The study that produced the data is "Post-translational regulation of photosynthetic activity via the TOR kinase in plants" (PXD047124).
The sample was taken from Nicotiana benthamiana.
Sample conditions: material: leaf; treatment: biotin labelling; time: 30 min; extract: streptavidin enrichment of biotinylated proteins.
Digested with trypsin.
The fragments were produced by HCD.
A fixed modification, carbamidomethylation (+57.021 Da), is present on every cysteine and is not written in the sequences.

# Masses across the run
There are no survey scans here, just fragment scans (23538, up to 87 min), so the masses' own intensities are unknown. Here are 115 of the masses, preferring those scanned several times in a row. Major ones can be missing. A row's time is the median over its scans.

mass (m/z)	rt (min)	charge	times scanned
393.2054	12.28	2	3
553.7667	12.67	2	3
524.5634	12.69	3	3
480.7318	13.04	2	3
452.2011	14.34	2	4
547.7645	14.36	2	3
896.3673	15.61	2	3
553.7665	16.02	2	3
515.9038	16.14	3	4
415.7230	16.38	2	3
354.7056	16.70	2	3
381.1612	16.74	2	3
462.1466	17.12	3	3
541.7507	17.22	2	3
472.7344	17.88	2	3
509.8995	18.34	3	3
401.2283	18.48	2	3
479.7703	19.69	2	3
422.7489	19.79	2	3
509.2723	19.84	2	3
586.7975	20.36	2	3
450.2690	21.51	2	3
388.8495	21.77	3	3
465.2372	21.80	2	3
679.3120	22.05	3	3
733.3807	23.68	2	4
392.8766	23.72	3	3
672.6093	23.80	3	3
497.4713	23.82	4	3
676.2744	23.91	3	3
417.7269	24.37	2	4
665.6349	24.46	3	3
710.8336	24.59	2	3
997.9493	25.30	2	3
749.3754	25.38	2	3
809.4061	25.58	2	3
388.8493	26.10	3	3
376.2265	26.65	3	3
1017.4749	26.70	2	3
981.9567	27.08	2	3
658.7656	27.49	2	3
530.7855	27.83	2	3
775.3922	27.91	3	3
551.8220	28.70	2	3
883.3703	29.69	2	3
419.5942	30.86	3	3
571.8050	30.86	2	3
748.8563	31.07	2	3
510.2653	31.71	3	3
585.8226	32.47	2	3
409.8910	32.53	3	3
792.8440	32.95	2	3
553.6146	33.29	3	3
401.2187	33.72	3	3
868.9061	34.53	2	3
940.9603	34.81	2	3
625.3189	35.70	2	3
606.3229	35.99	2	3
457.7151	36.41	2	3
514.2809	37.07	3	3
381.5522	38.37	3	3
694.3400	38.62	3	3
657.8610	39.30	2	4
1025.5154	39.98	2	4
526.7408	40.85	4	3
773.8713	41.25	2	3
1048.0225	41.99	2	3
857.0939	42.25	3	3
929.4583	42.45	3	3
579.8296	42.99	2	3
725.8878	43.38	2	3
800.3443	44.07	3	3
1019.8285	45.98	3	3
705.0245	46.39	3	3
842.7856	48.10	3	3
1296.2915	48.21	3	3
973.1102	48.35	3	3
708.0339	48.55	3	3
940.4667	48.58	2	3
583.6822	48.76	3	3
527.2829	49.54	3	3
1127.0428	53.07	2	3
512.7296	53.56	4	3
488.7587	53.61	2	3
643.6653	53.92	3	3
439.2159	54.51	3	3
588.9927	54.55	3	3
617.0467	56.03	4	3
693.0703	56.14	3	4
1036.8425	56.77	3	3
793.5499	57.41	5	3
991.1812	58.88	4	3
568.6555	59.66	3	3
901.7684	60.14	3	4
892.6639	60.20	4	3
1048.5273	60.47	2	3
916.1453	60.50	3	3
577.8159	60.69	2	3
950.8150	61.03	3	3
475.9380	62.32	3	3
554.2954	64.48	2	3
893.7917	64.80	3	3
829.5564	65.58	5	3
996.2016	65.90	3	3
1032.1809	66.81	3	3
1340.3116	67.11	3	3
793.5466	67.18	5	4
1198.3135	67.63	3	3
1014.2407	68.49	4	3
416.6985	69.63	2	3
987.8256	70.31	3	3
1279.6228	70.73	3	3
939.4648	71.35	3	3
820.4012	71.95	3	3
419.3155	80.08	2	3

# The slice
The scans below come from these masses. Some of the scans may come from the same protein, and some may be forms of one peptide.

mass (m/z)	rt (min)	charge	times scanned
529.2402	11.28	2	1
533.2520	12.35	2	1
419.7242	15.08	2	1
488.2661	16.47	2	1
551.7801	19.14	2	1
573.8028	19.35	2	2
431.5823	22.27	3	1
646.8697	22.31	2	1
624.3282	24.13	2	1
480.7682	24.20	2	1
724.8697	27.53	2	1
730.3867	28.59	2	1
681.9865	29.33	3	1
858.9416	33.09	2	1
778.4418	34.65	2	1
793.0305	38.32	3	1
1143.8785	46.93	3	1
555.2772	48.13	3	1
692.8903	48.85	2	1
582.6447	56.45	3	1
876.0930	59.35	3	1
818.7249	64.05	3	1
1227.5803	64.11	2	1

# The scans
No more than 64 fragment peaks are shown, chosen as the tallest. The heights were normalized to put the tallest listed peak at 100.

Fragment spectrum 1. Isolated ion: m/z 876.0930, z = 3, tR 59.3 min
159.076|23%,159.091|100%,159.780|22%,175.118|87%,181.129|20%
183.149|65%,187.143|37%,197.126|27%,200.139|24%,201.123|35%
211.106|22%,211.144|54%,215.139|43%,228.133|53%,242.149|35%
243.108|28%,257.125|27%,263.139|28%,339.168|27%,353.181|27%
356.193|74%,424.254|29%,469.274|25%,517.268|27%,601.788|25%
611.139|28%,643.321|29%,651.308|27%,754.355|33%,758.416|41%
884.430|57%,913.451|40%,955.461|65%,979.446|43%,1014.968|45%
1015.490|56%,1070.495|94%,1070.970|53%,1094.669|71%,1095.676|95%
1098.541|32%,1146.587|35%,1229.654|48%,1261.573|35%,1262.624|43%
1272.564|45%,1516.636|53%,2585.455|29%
Peak labels: 175.12 [y1+]; 200.14 [a2+]; 211.11 [b2-NH3+]; 228.13 [b2+]; 242.15 [internal AGL]; 257.13 [internal QAG]; 339.17 [b3-NH3+]; 356.19 [b3+]; 469.27 [b4+]; 884.43 [y7+]; 955.46 [y8+]; 979.45 [y18++]; 1014.97 [y19++]; 1070.50 [y9+]; 1272.56 [y11+]; 1516.64 [y13+]
Assignment: LNQLQAGLSALEDAMDAGFDDFKR isolated at M+1
Probability correct: 90%

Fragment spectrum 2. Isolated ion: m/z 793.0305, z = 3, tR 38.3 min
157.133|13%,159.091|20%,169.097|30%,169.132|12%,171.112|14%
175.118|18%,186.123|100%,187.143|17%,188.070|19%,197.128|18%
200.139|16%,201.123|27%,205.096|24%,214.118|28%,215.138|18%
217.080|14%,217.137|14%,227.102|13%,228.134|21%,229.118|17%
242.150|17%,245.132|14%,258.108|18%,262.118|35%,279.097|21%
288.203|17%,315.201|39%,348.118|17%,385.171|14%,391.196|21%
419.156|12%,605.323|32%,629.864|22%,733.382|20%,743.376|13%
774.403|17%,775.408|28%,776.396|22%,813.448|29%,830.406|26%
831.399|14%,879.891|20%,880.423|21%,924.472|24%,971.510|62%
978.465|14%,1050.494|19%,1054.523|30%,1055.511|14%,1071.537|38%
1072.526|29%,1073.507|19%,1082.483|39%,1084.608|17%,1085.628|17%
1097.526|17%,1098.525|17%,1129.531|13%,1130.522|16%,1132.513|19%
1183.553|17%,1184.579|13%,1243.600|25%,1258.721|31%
Peak labels: 175.12 [y1+]; 186.12 [a2+]; 214.12 [b2+]; 391.20 [y3+]; 605.32 [y5+]; 733.38 [y6+]; 879.89 [y14++]; 1054.52 [y9+]; 1082.48 [y17++]; 1130.52 [b9-CH4SO+]; 1183.55 [y10+]
Assignment: NVYEIHQM(ox)YESSFQTLSER
Probability correct: 90%

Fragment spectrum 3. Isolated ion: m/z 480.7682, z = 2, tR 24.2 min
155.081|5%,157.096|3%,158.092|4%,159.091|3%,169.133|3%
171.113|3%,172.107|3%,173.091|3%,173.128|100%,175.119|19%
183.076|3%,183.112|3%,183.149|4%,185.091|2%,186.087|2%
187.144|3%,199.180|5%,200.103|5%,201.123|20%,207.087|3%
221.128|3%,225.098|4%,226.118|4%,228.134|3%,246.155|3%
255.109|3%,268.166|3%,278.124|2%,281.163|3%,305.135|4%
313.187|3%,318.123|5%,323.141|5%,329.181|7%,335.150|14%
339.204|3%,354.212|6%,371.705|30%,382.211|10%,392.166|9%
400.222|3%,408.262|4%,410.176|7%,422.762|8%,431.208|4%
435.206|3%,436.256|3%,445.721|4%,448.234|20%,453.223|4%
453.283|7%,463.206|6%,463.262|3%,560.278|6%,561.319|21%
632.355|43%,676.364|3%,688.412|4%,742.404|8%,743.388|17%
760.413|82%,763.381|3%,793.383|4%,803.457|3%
Peak labels: 158.09 [y1-NH3+]; 172.11 [internal QA-CO]; 173.13 [a2+]; 175.12 [y1+]; 183.11 [b2-H2O+]; 200.10 [internal QA]; 201.12 [b2+]; 228.13 [internal VQ]; 281.16 [y4++]; 313.19 [internal QAL]; 318.12 [y2-NH3+]; 329.18 [b3+]; 335.15 [y2+]; 382.21 [b4-H2O+]; 400.22 [b4+]; 431.21 [y3-NH3+]; 448.23 [y3+]; 561.32 [y4+]; 632.36 [y5+]; 743.39 [y6-NH3+]; 760.41 [y6+]
Assignment: TVQALLCR
Probability correct: 99%

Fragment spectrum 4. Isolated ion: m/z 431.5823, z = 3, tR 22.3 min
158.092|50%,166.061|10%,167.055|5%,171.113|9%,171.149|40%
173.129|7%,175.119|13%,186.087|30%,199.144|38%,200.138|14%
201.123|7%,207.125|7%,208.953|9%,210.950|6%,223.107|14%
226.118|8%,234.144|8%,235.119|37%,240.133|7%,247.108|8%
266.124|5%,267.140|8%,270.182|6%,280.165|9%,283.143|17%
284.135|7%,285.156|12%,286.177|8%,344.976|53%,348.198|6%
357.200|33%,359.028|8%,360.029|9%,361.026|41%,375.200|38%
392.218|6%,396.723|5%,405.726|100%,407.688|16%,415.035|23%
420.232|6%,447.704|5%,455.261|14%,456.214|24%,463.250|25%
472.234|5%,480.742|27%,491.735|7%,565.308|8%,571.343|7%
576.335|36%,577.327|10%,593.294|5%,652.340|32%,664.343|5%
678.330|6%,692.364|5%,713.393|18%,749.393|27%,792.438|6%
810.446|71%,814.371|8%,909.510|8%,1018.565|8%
Peak labels: 158.09 [a2+]; 186.09 [b2+]; 234.14 [y2+]; 270.18 [internal AVV]; 285.16 [b3+]; 348.20 [y7-H2O++]; 357.20 [y7++]; 392.22 [y4+]; 396.72 [y8-H2O++]; 405.73 [y8++]; 455.26 [y9++]; 463.25 [y5+]; 565.31 [b12-NH3++]; 576.34 [y6+]; 713.39 [y7+]; 792.44 [y8-H2O+]; 810.45 [y8+]; 909.51 [y9+]
Assignment: NAVVVPHIASASK
Probability correct: 99%

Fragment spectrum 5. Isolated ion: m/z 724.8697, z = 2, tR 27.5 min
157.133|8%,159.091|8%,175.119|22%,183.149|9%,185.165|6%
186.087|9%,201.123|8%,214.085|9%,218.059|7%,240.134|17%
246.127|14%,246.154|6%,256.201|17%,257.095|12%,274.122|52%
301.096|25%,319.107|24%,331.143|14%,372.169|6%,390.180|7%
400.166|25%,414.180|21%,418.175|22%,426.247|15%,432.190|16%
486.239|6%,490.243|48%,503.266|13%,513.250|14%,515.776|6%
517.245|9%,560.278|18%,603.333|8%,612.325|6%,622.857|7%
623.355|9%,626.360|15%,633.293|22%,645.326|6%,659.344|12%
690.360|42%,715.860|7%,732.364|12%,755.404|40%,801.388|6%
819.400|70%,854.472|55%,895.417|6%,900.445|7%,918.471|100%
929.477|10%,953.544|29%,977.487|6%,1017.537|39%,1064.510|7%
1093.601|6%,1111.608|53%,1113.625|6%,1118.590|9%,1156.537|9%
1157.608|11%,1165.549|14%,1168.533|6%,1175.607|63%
Peak labels: 175.12 [y1+]; 201.12 [internal TV]; 218.06 [internal CG]; 246.13 [a2+]; 246.15 [y2+]; 274.12 [b2+]; 301.10 [internal CGT-H2O]; 319.11 [internal CGT]; 331.14 [b3+]; 414.18 [b4-H2O+]; 418.18 [internal CGTV]; 426.25 [y4-CH4SO+]; 432.19 [b4+]; 490.24 [y4+]; 513.25 [b5-H2O+]; 603.33 [y5+]; 626.36 [y6-CH4SO+]; 690.36 [y6+]; 715.86 [precursor-H2O++]; 755.40 [y7-CH4SO+]; 801.39 [y7-H2O+]; 819.40 [y7+]; 854.47 [y8-CH4SO+]; 918.47 [y8+]; 953.54 [y9-CH4SO+]; 1017.54 [y9+]; 1111.61 [y11-CH4SO+]; 1118.59 [y10+]; 1175.61 [y11+]
Assignment: ICGTVVESLPM(ox)AR
Probability correct: 90%

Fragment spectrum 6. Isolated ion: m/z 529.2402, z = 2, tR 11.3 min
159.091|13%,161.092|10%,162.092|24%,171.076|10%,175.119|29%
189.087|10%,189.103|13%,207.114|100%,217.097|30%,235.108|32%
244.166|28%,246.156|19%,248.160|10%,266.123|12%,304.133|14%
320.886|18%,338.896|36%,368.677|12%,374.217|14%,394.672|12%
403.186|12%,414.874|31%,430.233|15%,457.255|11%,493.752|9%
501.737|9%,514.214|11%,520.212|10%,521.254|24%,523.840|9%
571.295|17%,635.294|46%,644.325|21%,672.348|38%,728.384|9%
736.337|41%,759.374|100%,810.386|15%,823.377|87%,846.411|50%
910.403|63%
Peak labels: 161.09 [internal ST-CO]; 171.08 [internal ST-H2O]; 175.12 [y1+]; 189.09 [internal ST]; 207.11 [a2+]; 217.10 [b2-H2O+]; 235.11 [b2+]; 246.16 [y2+]; 304.13 [b3-H2O+]; 368.68 [y6++]; 374.22 [y3+]; 403.19 [y7-H2O++]; 457.26 [y4-CH4SO+]; 520.21 [b5-NH3+]; 521.25 [y4+]; 571.30 [y5-CH4SO+]; 635.29 [y5+]; 672.35 [y6-CH4SO+]; 736.34 [y6+]; 759.37 [y7-CH4SO+]; 823.38 [y7+]; 846.41 [y8-CH4SO+]; 910.40 [y8+]
Assignment: FSSTNM(ox)QAR
Probability correct: 99%

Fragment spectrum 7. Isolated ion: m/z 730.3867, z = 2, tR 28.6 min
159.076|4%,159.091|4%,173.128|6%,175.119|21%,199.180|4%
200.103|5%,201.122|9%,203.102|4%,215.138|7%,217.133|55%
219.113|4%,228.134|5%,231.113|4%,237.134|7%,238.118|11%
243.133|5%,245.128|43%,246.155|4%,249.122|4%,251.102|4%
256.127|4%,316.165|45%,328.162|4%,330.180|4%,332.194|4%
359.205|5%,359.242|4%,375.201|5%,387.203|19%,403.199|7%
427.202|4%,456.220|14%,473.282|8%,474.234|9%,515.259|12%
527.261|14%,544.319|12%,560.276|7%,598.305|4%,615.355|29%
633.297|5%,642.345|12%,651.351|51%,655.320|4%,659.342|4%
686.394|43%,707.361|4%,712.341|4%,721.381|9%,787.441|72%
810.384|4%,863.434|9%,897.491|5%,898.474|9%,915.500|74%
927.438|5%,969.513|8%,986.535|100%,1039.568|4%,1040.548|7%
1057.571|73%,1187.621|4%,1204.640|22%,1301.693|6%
Peak labels: 159.08 [b2+]; 175.12 [y1+]; 200.10 [internal AQ]; 217.13 [internal PF-CO]; 219.11 [internal FA]; 228.13 [a3+]; 238.12 [b3-H2O+]; 245.13 [internal PF]; 256.13 [b3+]; 316.17 [internal PFA]; 328.16 [internal AAAN]; 359.24 [y3+]; 375.20 [a4+]; 387.20 [internal PFAA]; 403.20 [b4+]; 456.22 [b5-H2O+]; 473.28 [y4+]; 474.23 [b5+]; 515.26 [internal PFAAQ]; 527.26 [b6-H2O+]; 544.32 [y5+]; 615.36 [y6+]; 642.35 [y13-H2O++]; 651.35 [y13++]; 655.32 [b7-H2O+]; 686.39 [y7+]; 721.38 [precursor-H2O++]; 787.44 [y8+]; 897.49 [y9-H2O+]; 898.47 [y9-NH3+]; 915.50 [y9+]; 969.51 [y10-NH3+]; 986.54 [y10+]; 1039.57 [y11-H2O+]; 1040.55 [y11-NH3+]; 1057.57 [y11+]; 1187.62 [y12-NH3+]; 1204.64 [y12+]; 1301.69 [y13+]
Assignment: GTPFAAQTAAANAIR
Probability correct: 99%

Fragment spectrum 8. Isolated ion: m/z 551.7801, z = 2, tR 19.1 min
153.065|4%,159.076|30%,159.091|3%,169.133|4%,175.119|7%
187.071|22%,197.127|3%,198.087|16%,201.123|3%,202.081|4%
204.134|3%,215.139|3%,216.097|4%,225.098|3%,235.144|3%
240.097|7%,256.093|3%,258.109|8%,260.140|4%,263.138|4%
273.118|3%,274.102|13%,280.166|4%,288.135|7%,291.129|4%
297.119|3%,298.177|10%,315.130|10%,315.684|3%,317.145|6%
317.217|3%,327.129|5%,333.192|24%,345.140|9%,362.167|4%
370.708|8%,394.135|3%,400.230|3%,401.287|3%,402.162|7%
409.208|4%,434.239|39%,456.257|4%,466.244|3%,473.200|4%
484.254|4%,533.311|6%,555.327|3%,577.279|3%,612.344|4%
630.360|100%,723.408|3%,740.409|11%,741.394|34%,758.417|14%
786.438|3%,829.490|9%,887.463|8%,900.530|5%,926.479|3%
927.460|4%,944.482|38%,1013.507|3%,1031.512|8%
Peak labels: 159.08 [b2+]; 159.09 [immonium W]; 169.13 [internal PV-CO]; 187.07 [internal GE]; 197.13 [internal PV]; 198.09 [b3-H2O+]; 201.12 [internal VT]; 216.10 [b3+]; 240.10 [internal EQ-H2O]; 256.09 [internal SGE-H2O]; 258.11 [internal EQ]; 260.14 [internal TW-CO]; 274.10 [internal SGE]; 280.17 [internal PVT-H2O]; 288.14 [internal TW]; 297.12 [internal GEQ-H2O]; 298.18 [internal PVT]; 315.13 [internal GEQ]; 315.68 [y5++]; 317.15 [a4+]; 327.13 [b4-H2O+]; 333.19 [y2+]; 345.14 [b4+]; 370.71 [y6-H2O++]; 402.16 [internal SGEQ]; 434.24 [y3+]; 473.20 [b5+]; 484.25 [internal PVTW]; 533.31 [y4+]; 612.34 [y5-H2O+]; 630.36 [y5+]; 740.41 [y6-H2O+]; 741.39 [y6-NH3+]; 758.42 [y6+]; 887.46 [y7+]; 926.48 [y8-H2O+]; 927.46 [y8-NH3+]; 944.48 [y8+]; 1013.51 [y9-H2O+]; 1031.51 [y9+]
Assignment: ASGEQPVTWK
Probability correct: 99%

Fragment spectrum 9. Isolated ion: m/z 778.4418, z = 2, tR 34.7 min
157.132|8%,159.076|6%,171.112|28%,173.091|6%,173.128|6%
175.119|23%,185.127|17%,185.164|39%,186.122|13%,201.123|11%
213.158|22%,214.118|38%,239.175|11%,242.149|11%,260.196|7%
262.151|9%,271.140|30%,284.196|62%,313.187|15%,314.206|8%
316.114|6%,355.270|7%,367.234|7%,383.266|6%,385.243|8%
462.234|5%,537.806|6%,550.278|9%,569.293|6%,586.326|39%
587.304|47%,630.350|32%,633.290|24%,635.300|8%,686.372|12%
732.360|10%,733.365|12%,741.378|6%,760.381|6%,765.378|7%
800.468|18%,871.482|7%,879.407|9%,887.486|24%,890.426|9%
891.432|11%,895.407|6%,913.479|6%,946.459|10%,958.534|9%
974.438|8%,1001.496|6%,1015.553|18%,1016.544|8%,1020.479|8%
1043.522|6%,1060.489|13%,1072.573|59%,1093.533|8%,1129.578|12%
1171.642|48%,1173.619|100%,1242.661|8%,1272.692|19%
Peak labels: 157.13 [internal AL-CO]; 159.08 [internal TG]; 171.11 [b2+]; 173.13 [internal VT-CO]; 175.12 [y1+]; 185.13 [internal AL]; 185.16 [internal LV-CO]; 201.12 [internal VT]; 213.16 [internal LV]; 284.20 [b3+]; 314.21 [internal LVT]; 355.27 [a4+]; 383.27 [b4+]; 385.24 [internal ALVT]; 587.30 [y13++]; 630.35 [y6+]; 800.47 [y8+]; 887.49 [y9+]; 958.53 [y10+]; 1015.55 [y11+]; 1072.57 [y12+]; 1173.62 [y13+]; 1272.69 [y14+]
Assignment: VALVTGGASGIGEGIVR
Probability correct: 99%

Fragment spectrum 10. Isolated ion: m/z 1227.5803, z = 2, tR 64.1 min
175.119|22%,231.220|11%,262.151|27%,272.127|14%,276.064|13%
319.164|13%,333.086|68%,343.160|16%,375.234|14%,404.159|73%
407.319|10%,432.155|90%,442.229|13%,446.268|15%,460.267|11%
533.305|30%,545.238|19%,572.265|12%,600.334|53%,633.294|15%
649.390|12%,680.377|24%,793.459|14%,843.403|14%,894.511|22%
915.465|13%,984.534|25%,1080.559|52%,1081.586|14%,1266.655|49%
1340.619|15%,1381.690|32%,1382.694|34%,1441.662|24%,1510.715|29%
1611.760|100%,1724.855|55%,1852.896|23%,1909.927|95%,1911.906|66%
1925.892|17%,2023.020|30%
Peak labels: 175.12 [y1+]; 262.15 [y2+]; 276.06 [b2+]; 333.09 [b3+]; 375.23 [y3+]; 404.16 [a4+]; 432.16 [b4+]; 446.27 [y4+]; 533.31 [y5+]; 545.24 [b5+]; 680.38 [y6+]; 793.46 [y7+]; 843.40 [b8+]; 894.51 [y8+]; 1080.56 [y10+]; 1266.66 [y11+]; 1381.69 [y12+]; 1382.69 [y12+ isotope]; 1510.72 [y13+]; 1611.76 [y14+]; 1724.86 [y15+]; 1852.90 [y16+]; 1909.93 [y17+]; 2023.02 [y18+]
Assignment: CDGVIGQLTEDWGETLFSALSR
Probability correct: 99%

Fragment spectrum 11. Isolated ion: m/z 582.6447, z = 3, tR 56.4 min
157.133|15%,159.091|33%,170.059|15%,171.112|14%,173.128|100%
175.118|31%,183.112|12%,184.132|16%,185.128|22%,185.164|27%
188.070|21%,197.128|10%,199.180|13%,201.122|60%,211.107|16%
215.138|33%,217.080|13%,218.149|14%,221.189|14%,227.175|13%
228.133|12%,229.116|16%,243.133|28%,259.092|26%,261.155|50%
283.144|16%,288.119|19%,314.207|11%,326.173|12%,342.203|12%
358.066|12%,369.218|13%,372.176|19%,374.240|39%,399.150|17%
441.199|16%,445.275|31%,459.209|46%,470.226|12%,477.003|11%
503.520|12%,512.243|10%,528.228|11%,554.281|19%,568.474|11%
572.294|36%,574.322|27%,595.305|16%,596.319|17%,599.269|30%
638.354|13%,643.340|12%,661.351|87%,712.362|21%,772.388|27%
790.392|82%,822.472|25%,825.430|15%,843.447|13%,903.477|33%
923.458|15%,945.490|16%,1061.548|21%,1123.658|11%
Peak labels: 157.13 [internal AL-CO]; 173.13 [a2+]; 183.11 [b2-H2O+]; 185.13 [internal AL]; 199.18 [internal II-CO]; 201.12 [b2+]; 211.11 [internal VE-H2O]; 215.14 [internal EI-CO]; 217.08 [internal ES]; 227.18 [internal II]; 228.13 [internal LN]; 229.12 [internal VE]; 243.13 [internal EI]; 259.09 [internal EE]; 261.16 [y2+]; 288.12 [internal SEA]; 314.21 [internal IIS]; 372.18 [internal EEI]; 374.24 [y3+]; 441.20 [b4-H2O+]; 445.28 [y4+]; 459.21 [b4+]; 554.28 [b5-H2O+]; 572.29 [b5+]; 574.32 [y5+]; 643.34 [y6-H2O+]; 661.35 [y6+]; 772.39 [y7-H2O+]; 790.39 [y7+]; 825.43 [b8-H2O+]; 843.45 [b8+]; 903.48 [y8+]; 1061.55 [y10+]
Assignment: TVEEIISALESEALNK
Probability correct: 99%

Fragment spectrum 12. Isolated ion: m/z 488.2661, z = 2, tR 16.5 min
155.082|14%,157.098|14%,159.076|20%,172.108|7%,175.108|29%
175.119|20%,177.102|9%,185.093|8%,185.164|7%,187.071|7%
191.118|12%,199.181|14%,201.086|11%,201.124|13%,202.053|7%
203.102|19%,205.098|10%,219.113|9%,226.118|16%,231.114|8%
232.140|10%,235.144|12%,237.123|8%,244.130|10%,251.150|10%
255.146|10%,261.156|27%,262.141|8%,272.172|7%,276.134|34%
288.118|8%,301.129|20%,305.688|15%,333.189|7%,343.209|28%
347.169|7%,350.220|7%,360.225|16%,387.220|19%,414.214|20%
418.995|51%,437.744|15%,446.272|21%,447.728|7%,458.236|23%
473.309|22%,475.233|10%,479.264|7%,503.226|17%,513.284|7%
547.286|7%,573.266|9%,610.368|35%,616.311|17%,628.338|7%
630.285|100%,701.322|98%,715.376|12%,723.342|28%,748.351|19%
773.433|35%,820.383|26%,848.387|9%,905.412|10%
Peak labels: 175.11 [a2+]; 185.09 [b2-H2O+]; 203.10 [b2+]; 244.13 [y2-NH3+]; 261.16 [y2+]; 305.69 [y5++]; 350.22 [internal HLV]; 360.23 [y3+]; 387.22 [y6++]; 414.21 [internal YHL]; 437.74 [y7++]; 473.31 [y4+]; 475.23 [a4+]; 479.26 [precursor-H2O++]; 503.23 [b4+]; 513.28 [internal YHLV]; 610.37 [y5+]; 616.31 [b5+]; 715.38 [b6+]; 773.43 [y6+]
Assignment: TTYHLVNK
Probability correct: 99%

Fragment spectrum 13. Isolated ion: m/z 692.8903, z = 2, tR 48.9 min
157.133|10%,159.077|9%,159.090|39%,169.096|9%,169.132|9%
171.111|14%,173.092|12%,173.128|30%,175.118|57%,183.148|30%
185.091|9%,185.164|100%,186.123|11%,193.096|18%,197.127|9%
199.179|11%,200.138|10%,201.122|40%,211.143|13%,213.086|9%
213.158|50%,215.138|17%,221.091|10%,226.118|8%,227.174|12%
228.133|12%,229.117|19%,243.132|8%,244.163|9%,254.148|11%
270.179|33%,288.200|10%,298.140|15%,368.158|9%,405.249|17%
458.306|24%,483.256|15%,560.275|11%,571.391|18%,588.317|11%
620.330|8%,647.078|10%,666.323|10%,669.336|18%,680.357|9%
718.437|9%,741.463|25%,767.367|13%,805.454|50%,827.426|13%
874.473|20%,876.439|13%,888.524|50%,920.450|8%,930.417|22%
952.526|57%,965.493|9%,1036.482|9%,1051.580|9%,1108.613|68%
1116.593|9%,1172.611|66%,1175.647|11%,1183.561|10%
Peak labels: 175.12 [y1+]; 185.16 [a2+]; 213.16 [b2+]; 270.18 [b3+]; 288.20 [y2+]; 368.16 [internal GYF]; 458.31 [y4+]; 571.39 [y5+]; 741.46 [y7-CH4SO+]; 805.45 [y7+]; 888.52 [y8-CH4SO+]; 952.53 [y8+]; 1108.61 [y10-CH4SO+]; 1172.61 [y10+]
Assignment: VLGYFSM(ox)IGLLR
Probability correct: 90%

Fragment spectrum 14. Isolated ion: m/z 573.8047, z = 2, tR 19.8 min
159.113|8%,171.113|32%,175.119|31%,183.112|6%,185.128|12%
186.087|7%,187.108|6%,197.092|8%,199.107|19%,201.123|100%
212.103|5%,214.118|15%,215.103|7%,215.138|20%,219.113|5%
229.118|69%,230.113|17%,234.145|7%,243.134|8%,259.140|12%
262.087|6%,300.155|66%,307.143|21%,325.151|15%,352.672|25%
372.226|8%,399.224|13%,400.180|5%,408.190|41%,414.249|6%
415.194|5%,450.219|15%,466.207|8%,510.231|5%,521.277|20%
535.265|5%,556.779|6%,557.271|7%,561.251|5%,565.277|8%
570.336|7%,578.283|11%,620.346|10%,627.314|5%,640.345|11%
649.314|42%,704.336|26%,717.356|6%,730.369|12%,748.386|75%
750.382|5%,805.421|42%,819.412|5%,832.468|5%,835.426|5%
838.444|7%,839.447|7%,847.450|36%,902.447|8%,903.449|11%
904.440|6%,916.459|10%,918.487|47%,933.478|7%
Peak labels: 171.11 [internal AV]; 185.13 [internal IA]; 201.12 [a2+]; 229.12 [b2+]; 234.15 [y2+]; 300.16 [b3+]; 399.22 [b4+]; 450.22 [y4+]; 561.25 [y5-NH3+]; 578.28 [y5+]; 649.31 [y6+]; 730.37 [y7-H2O+]; 748.39 [y7+]; 847.45 [y8+]; 918.49 [y9+]
Assignment: DIAVVAQSESK
Probability correct: 99%

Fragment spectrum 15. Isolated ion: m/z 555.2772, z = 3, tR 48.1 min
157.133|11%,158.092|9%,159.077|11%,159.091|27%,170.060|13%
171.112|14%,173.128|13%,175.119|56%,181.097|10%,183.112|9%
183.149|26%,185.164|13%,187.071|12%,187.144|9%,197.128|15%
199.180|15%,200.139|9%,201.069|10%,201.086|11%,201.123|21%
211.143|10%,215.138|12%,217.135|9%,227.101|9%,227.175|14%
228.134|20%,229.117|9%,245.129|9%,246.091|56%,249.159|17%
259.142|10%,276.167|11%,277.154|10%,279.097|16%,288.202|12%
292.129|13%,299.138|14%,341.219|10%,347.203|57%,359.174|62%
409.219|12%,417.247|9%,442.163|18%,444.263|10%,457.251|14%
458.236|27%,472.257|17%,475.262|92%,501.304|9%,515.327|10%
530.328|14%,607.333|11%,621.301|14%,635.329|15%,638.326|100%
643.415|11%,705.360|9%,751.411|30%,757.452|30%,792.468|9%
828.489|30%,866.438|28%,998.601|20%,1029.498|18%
Peak labels: 158.09 [y1-NH3+]; 175.12 [y1+]; 199.18 [internal LI-CO]; 200.14 [internal NL-CO]; 201.12 [internal DL-CO]; 227.18 [internal LI]; 228.13 [internal NL]; 229.12 [internal DL]; 246.09 [b2+]; 249.16 [internal IY-CO]; 259.14 [y2-NH3+]; 276.17 [y2+]; 277.15 [internal IY]; 279.10 [internal YD]; 292.13 [internal YQ]; 341.22 [internal NLI]; 347.20 [y3+]; 359.17 [b3+]; 442.16 [internal YYD]; 444.26 [a4+]; 457.25 [y4-H2O+]; 458.24 [y4-NH3+]; 472.26 [b4+]; 475.26 [y4+]; 621.30 [y5-NH3+]; 635.33 [b5+]; 638.33 [y5+]; 751.41 [y6+]; 866.44 [y7+]; 1029.50 [y8+]
Assignment: MNLIYYDLYQATR
Probability correct: 99%

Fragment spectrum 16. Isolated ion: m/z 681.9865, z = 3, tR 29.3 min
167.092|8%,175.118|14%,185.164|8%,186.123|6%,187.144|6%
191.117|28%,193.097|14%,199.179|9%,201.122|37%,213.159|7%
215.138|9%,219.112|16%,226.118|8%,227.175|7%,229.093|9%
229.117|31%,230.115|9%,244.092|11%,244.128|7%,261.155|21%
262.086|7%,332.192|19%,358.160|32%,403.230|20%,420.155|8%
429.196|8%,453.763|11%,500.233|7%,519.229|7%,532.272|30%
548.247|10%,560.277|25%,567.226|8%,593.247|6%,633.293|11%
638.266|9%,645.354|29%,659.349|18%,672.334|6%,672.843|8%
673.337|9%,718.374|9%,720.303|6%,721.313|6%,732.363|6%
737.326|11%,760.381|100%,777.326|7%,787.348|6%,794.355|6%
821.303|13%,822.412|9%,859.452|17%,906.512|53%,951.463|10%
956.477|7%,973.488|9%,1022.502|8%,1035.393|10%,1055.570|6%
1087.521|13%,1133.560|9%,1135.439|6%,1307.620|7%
Peak labels: no assignments
Assignment: no peptide assigned

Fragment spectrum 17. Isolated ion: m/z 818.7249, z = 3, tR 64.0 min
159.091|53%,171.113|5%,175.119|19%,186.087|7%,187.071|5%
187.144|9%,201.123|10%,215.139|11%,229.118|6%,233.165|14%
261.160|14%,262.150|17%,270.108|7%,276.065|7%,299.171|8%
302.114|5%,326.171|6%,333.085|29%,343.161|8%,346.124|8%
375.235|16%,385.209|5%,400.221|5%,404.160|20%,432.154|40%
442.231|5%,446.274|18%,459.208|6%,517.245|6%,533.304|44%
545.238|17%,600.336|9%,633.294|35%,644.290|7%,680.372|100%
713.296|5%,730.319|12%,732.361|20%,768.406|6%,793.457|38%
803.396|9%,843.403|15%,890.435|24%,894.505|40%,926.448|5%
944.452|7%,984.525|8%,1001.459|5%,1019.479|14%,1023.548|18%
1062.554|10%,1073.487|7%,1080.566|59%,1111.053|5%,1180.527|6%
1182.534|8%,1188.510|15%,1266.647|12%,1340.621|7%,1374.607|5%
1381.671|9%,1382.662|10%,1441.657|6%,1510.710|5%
The same neutral mass as scan 10, in a different charge state and at about the same time. Shared peaks include that scan's y5+, y6+, y7+, y8+, y10+, y11+, y12+ and y13+.
Peak labels: 159.09 [immonium W]; 171.11 [internal IG]; 175.12 [y1+]; 186.09 [internal GQ]; 187.07 [internal GE]; 187.14 [internal LT-CO]; 201.12 [internal LS]; 215.14 [internal LT]; 233.17 [internal LF-CO]; 261.16 [internal LF]; 262.15 [y2+]; 276.07 [b2+]; 299.17 [internal IGQ]; 302.11 [internal DW]; 333.09 [b3+]; 346.12 [internal TED]; 375.24 [y3+]; 385.21 [internal DGVI]; 400.22 [internal GQLT]; 404.16 [a4+]; 432.15 [b4+]; 446.27 [y4+]; 459.21 [internal LTED]; 517.25 [a5+]; 533.30 [y5+]; 545.24 [b5+]; 680.37 [y6+]; 713.30 [b7-NH3+]; 730.32 [b7+]; 793.46 [y7+]; 843.40 [b8+]; 894.51 [y8+]; 926.45 [b9-H2O+]; 944.45 [b9+]; 1023.55 [y9+]; 1062.55 [y10-H2O+]; 1073.49 [b10+]; 1080.57 [y10+]; 1188.51 [b11+]; 1266.65 [y11+]; 1374.61 [b12+]; 1381.67 [y12+]; 1382.66 [y12+ isotope]; 1510.71 [y13+]
Assignment: CDGVIGQLTEDWGETLFSALSR
Probability correct: 99%

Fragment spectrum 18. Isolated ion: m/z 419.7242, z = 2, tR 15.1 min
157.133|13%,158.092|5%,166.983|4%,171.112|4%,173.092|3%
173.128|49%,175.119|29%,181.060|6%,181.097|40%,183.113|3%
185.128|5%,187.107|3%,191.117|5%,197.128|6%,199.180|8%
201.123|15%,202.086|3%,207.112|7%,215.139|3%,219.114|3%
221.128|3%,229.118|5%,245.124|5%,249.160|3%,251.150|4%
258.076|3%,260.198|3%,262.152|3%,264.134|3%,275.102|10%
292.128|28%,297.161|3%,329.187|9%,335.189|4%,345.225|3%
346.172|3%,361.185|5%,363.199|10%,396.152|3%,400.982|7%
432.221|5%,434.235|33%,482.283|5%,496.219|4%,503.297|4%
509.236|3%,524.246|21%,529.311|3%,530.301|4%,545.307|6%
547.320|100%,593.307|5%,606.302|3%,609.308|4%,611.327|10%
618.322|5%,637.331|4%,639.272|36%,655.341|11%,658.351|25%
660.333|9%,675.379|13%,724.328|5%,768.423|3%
Peak labels: 157.13 [internal LA-CO]; 158.09 [y1-NH3+]; 173.09 [internal AT]; 175.12 [y1+]; 185.13 [internal LA]; 245.12 [y2-NH3+]; 262.15 [y2+]; 264.13 [a2+]; 275.10 [b2-NH3+]; 292.13 [b2+]; 329.19 [y6-H2O++]; 346.17 [y3-NH3+]; 363.20 [y3+]; 434.24 [y4+]; 529.31 [y5-H2O+]; 547.32 [y5+]; 658.35 [y6-NH3+]; 675.38 [y6+]
Assignment: YQLATSR
Probability correct: 99%

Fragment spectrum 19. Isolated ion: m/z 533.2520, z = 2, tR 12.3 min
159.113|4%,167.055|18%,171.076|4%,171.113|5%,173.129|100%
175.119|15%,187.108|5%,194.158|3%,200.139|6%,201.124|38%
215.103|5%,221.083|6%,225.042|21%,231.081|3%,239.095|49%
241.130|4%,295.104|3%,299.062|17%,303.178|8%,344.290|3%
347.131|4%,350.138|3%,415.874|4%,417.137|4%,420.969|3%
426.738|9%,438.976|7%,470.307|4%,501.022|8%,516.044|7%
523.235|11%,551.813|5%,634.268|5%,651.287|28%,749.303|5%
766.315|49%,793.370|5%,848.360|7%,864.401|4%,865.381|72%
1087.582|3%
Peak labels: 173.13 [a2+]; 175.12 [y1+]; 187.11 [internal VD-CO]; 201.12 [b2+]; 215.10 [internal VD]; 303.18 [y2+]; 523.24 [y4+]; 634.27 [y5-NH3+]; 651.29 [y5+]; 766.32 [y6+]; 848.36 [y7-NH3+]; 865.38 [y7+]
Assignment: TVVDQGM(diox)QR
Probability correct: 90%

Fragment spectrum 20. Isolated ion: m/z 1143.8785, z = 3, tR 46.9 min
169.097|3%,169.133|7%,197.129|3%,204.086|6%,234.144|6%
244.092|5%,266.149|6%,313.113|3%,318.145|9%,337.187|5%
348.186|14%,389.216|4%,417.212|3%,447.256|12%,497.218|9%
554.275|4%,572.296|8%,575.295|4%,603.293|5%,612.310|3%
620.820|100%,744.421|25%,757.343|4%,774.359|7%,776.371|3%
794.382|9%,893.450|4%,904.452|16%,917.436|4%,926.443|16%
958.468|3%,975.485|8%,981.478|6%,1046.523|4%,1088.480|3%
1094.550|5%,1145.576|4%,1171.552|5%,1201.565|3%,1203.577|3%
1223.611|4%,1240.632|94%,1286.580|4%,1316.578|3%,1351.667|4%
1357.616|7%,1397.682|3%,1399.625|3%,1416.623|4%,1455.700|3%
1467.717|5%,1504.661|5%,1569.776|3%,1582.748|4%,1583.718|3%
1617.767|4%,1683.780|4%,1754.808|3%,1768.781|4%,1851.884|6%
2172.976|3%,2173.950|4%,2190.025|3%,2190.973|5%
Peak labels: 169.10 [internal PA]; 169.13 [internal PV-CO]; 197.13 [internal PV]; 234.14 [y2+]; 244.09 [internal NE]; 266.15 [internal PPA]; 318.15 [b3+]; 337.19 [internal PPAA]; 348.19 [y3+]; 389.22 [a4+]; 417.21 [b4+]; 447.26 [y4+]; 497.22 [internal PPAAC]; 572.30 [y11++]; 575.30 [a5+]; 603.29 [b5+]; 612.31 [y12-NH3++]; 620.82 [y12++]; 744.42 [y7+]; 774.36 [b7+]; 776.37 [y15-H2O++]; 904.45 [y8+]; 958.47 [y9-NH3+]; 975.49 [y9+]; 1046.52 [y10+]; 1171.55 [b11+]; 1223.61 [y12-NH3+]; 1240.63 [y12+]; 1286.58 [b12+]; 1351.67 [y13-NH3+]; 1357.62 [b13+]; 1504.66 [b14+]; 1569.78 [y15+]; 1617.77 [b15+]; 2172.98 [b20-NH3+]
Assignment: GYPVWGNPNSVDAFLNENSQPPAACPSIVNSK
Probability correct: 99%

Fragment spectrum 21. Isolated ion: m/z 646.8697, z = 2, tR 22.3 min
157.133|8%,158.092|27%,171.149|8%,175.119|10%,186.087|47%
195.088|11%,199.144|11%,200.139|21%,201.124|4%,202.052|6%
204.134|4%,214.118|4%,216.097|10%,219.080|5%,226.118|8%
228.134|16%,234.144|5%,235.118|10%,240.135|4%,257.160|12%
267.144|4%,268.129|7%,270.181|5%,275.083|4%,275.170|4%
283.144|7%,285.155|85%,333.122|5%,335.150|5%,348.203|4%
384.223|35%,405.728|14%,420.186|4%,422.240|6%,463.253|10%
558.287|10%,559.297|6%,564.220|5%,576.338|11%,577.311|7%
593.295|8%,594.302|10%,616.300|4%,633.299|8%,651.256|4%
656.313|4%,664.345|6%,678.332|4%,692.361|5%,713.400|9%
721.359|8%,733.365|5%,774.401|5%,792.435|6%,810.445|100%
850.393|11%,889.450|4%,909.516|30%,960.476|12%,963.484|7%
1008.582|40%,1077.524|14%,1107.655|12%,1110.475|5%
Same neutral mass as scan 4, in a different charge state and at about the same time. Shared peaks include scan 4's b3+, y2+, y5+, y6+, y7+, y8+, y8++ and y9+.
Peak labels: 158.09 [a2+]; 171.15 [internal VV-CO]; 186.09 [b2+]; 199.14 [internal VV]; 234.14 [y2+]; 235.12 [internal PH]; 257.16 [a3+]; 267.14 [b3-H2O+]; 268.13 [b3-NH3+]; 270.18 [internal AVV]; 285.16 [b3+]; 348.20 [internal PHI]; 384.22 [b4+]; 405.73 [y8++]; 463.25 [y5+]; 576.34 [y6+]; 577.31 [internal PHIASA]; 713.40 [y7+]; 792.44 [y8-H2O+]; 810.45 [y8+]; 909.52 [y9+]; 1008.58 [y10+]; 1107.66 [y11+]
Assignment: NAVVVPHIASASK
Probability correct: 99%

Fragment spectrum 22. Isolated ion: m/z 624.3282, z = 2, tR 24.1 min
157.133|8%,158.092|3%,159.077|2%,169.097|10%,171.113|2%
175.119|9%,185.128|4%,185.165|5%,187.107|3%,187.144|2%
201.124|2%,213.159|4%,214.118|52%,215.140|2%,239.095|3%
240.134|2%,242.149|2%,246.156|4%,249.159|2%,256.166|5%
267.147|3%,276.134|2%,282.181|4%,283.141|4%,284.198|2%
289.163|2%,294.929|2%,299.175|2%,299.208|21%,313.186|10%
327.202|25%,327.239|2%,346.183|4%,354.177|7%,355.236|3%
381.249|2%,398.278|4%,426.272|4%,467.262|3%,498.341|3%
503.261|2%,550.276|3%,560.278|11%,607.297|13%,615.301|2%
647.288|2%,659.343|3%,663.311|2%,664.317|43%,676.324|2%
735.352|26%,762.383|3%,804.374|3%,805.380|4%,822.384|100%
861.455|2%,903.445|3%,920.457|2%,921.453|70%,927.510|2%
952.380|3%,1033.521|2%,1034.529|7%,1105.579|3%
Peak labels: 157.13 [internal AI-CO]; 158.09 [y1-NH3+]; 159.08 [internal SA]; 169.10 [internal VS-H2O]; 175.12 [y1+]; 185.13 [internal AI]; 185.17 [internal IV-CO]; 187.11 [internal VS]; 213.16 [internal IV]; 214.12 [b3+]; 256.17 [internal AAI]; 284.20 [internal AIV]; 289.16 [y3+]; 299.21 [a4+]; 327.20 [b4+]; 346.18 [y4+]; 355.24 [internal AAIV]; 398.28 [a5+]; 426.27 [b5+]; 550.28 [y6+]; 607.30 [y7+]; 647.29 [y8-NH3+]; 664.32 [y8+]; 735.35 [y9+]; 804.37 [y10-H2O+]; 822.38 [y10+]; 903.45 [y11-H2O+]; 921.45 [y11+]; 1034.53 [y12+]; 1105.58 [y13+]
Assignment: AAAIVSAGGGFGGGR
Probability correct: 99%

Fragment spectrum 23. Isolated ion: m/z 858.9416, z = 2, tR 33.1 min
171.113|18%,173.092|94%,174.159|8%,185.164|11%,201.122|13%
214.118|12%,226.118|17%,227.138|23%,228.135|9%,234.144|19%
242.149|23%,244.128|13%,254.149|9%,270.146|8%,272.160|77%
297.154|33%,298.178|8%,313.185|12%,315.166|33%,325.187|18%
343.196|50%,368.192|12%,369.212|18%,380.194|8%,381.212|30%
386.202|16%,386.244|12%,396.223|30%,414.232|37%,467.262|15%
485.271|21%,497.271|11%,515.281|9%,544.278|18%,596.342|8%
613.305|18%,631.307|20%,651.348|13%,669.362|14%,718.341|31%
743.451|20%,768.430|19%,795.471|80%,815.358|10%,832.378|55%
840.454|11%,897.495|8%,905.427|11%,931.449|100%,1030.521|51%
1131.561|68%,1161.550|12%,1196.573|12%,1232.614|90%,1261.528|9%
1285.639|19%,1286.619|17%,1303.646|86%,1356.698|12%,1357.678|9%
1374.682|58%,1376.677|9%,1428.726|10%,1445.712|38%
Peak labels: 171.11 [internal AV]; 173.09 [b2+]; 201.12 [internal TV]; 214.12 [internal VN]; 226.12 [internal AAT-H2O]; 234.14 [y2+]; 242.15 [internal AVA]; 244.13 [internal AAT]; 254.15 [b3-H2O+]; 272.16 [b3+]; 313.19 [internal VVN]; 315.17 [internal AAAT]; 325.19 [b4-H2O+]; 343.20 [b4+]; 381.21 [y3+]; 396.22 [b5-H2O+]; 414.23 [b5+]; 467.26 [b6-H2O+]; 485.27 [b6+]; 544.28 [y4+]; 613.31 [y5-H2O+]; 631.31 [y5+]; 669.36 [b8-H2O+]; 718.34 [y6+]; 768.43 [b9-H2O+]; 815.36 [y7-NH3+]; 832.38 [y7+]; 931.45 [y8+]; 1030.52 [y9+]; 1131.56 [y10+]; 1232.61 [y11+]; 1285.64 [y12-H2O+]; 1286.62 [y12-NH3+]; 1303.65 [y12+]; 1357.68 [y13-NH3+]; 1374.68 [y13+]; 1445.71 [y14+]
Assignment: TAVAAATTVVNSSYFSK
Probability correct: 99%

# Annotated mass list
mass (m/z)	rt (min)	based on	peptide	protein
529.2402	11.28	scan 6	FSSTNM(ox)QAR	a variant or close relative of orf25(atp4)
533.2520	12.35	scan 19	TVVDQGM(diox)QR	rps11
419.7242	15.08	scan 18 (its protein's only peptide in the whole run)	YQLATSR	catechol oxidase (A0A1U7VZE2) (rests on one peptide)
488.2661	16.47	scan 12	TTYHLVNK	glycerate dehydrogenase (A0A1U7X7A4)
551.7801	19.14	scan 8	ASGEQPVTWK	glycerate dehydrogenase (A0A1U7X7A4)
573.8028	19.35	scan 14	DIAVVAQSESK	a variant or close relative of Coatomer subunit beta' (A0A1U7XHT8)
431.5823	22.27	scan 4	NAVVVPHIASASK	glycerate dehydrogenase (A0A1U7X7A4)
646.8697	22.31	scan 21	NAVVVPHIASASK	glycerate dehydrogenase (A0A1U7X7A4)
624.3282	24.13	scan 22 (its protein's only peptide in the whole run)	AAAIVSAGGGFGGGR	NAD(P)H dehydrogenase (quinone) (A0A1U7YN50) (rests on one peptide)
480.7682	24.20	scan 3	TVQALLCR	orf25(atp4)
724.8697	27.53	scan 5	ICGTVVESLPM(ox)AR	orf25(atp4)
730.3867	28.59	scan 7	GTPFAAQTAAANAIR	rps11
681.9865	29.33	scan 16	unlabelled	-
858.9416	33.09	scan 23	TAVAAATTVVNSSYFSK	Binding partner of ACD11 1 isoform X1 (A0AC58SZU2)
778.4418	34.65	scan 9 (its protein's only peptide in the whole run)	VALVTGGASGIGEGIVR	Xanthoxin dehydrogenase-like (A0A1U7XDI9) (rests on one peptide)
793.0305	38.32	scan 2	NVYEIHQM(ox)YESSFQTLSER	Eukaryotic translation initiation factor 3 subunit L (A0A1U7X6P0)
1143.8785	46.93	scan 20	GYPVWGNPNSVDAFLNENSQPPAACPSIVNSK	glycerate dehydrogenase (A0A1U7X7A4)
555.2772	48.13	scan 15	MNLIYYDLYQATR	glycerate dehydrogenase (A0A1U7X7A4)
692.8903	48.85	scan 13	VLGYFSM(ox)IGLLR	Eukaryotic translation initiation factor 3 subunit L (A0A1U7X6P0)
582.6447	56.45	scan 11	TVEEIISALESEALNK	3-hydroxyisobutyryl-CoA hydrolase (A0A1U7XXP1)
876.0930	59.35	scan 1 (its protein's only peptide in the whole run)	LNQLQAGLSALEDAMDAGFDDFKR isolated at M+1	Uncharacterized protein LOC104236674 (A0A1U7XA29) (rests on one peptide)
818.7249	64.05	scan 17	CDGVIGQLTEDWGETLFSALSR	glycerate dehydrogenase (A0A1U7X7A4)
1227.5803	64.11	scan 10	CDGVIGQLTEDWGETLFSALSR	glycerate dehydrogenase (A0A1U7X7A4)

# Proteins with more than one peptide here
- Scans 2 and 13: 2 peptides of Eukaryotic translation initiation factor 3 subunit L (LOC104230924, A0A1U7X6P0, Nicotiana sylvestris). These scans cover residues 45-63 and 225-236 of its 517 residues.
- Scans 3, 5 and 6: 3 peptides of ATP synthase protein MI25 (orf25(atp4), Q5MA26, Nicotiana tabacum) or of its close relatives.
- Scans 4, 8, 10, 12, 15, 17, 20 and 21: 6 peptides of glycerate dehydrogenase (LOC104231464, A0A1U7X7A4, Nicotiana sylvestris). These scans cover residues 63-84, 190-202, 216-225, 249-256, 314-326 and 346-377 of its 386 residues.
- Scans 7 and 19: 2 peptides of Small ribosomal subunit protein uS11c (rps11, Q3C1M2, Nicotiana sylvestris). These scans cover residues 67-90 of its 138 residues.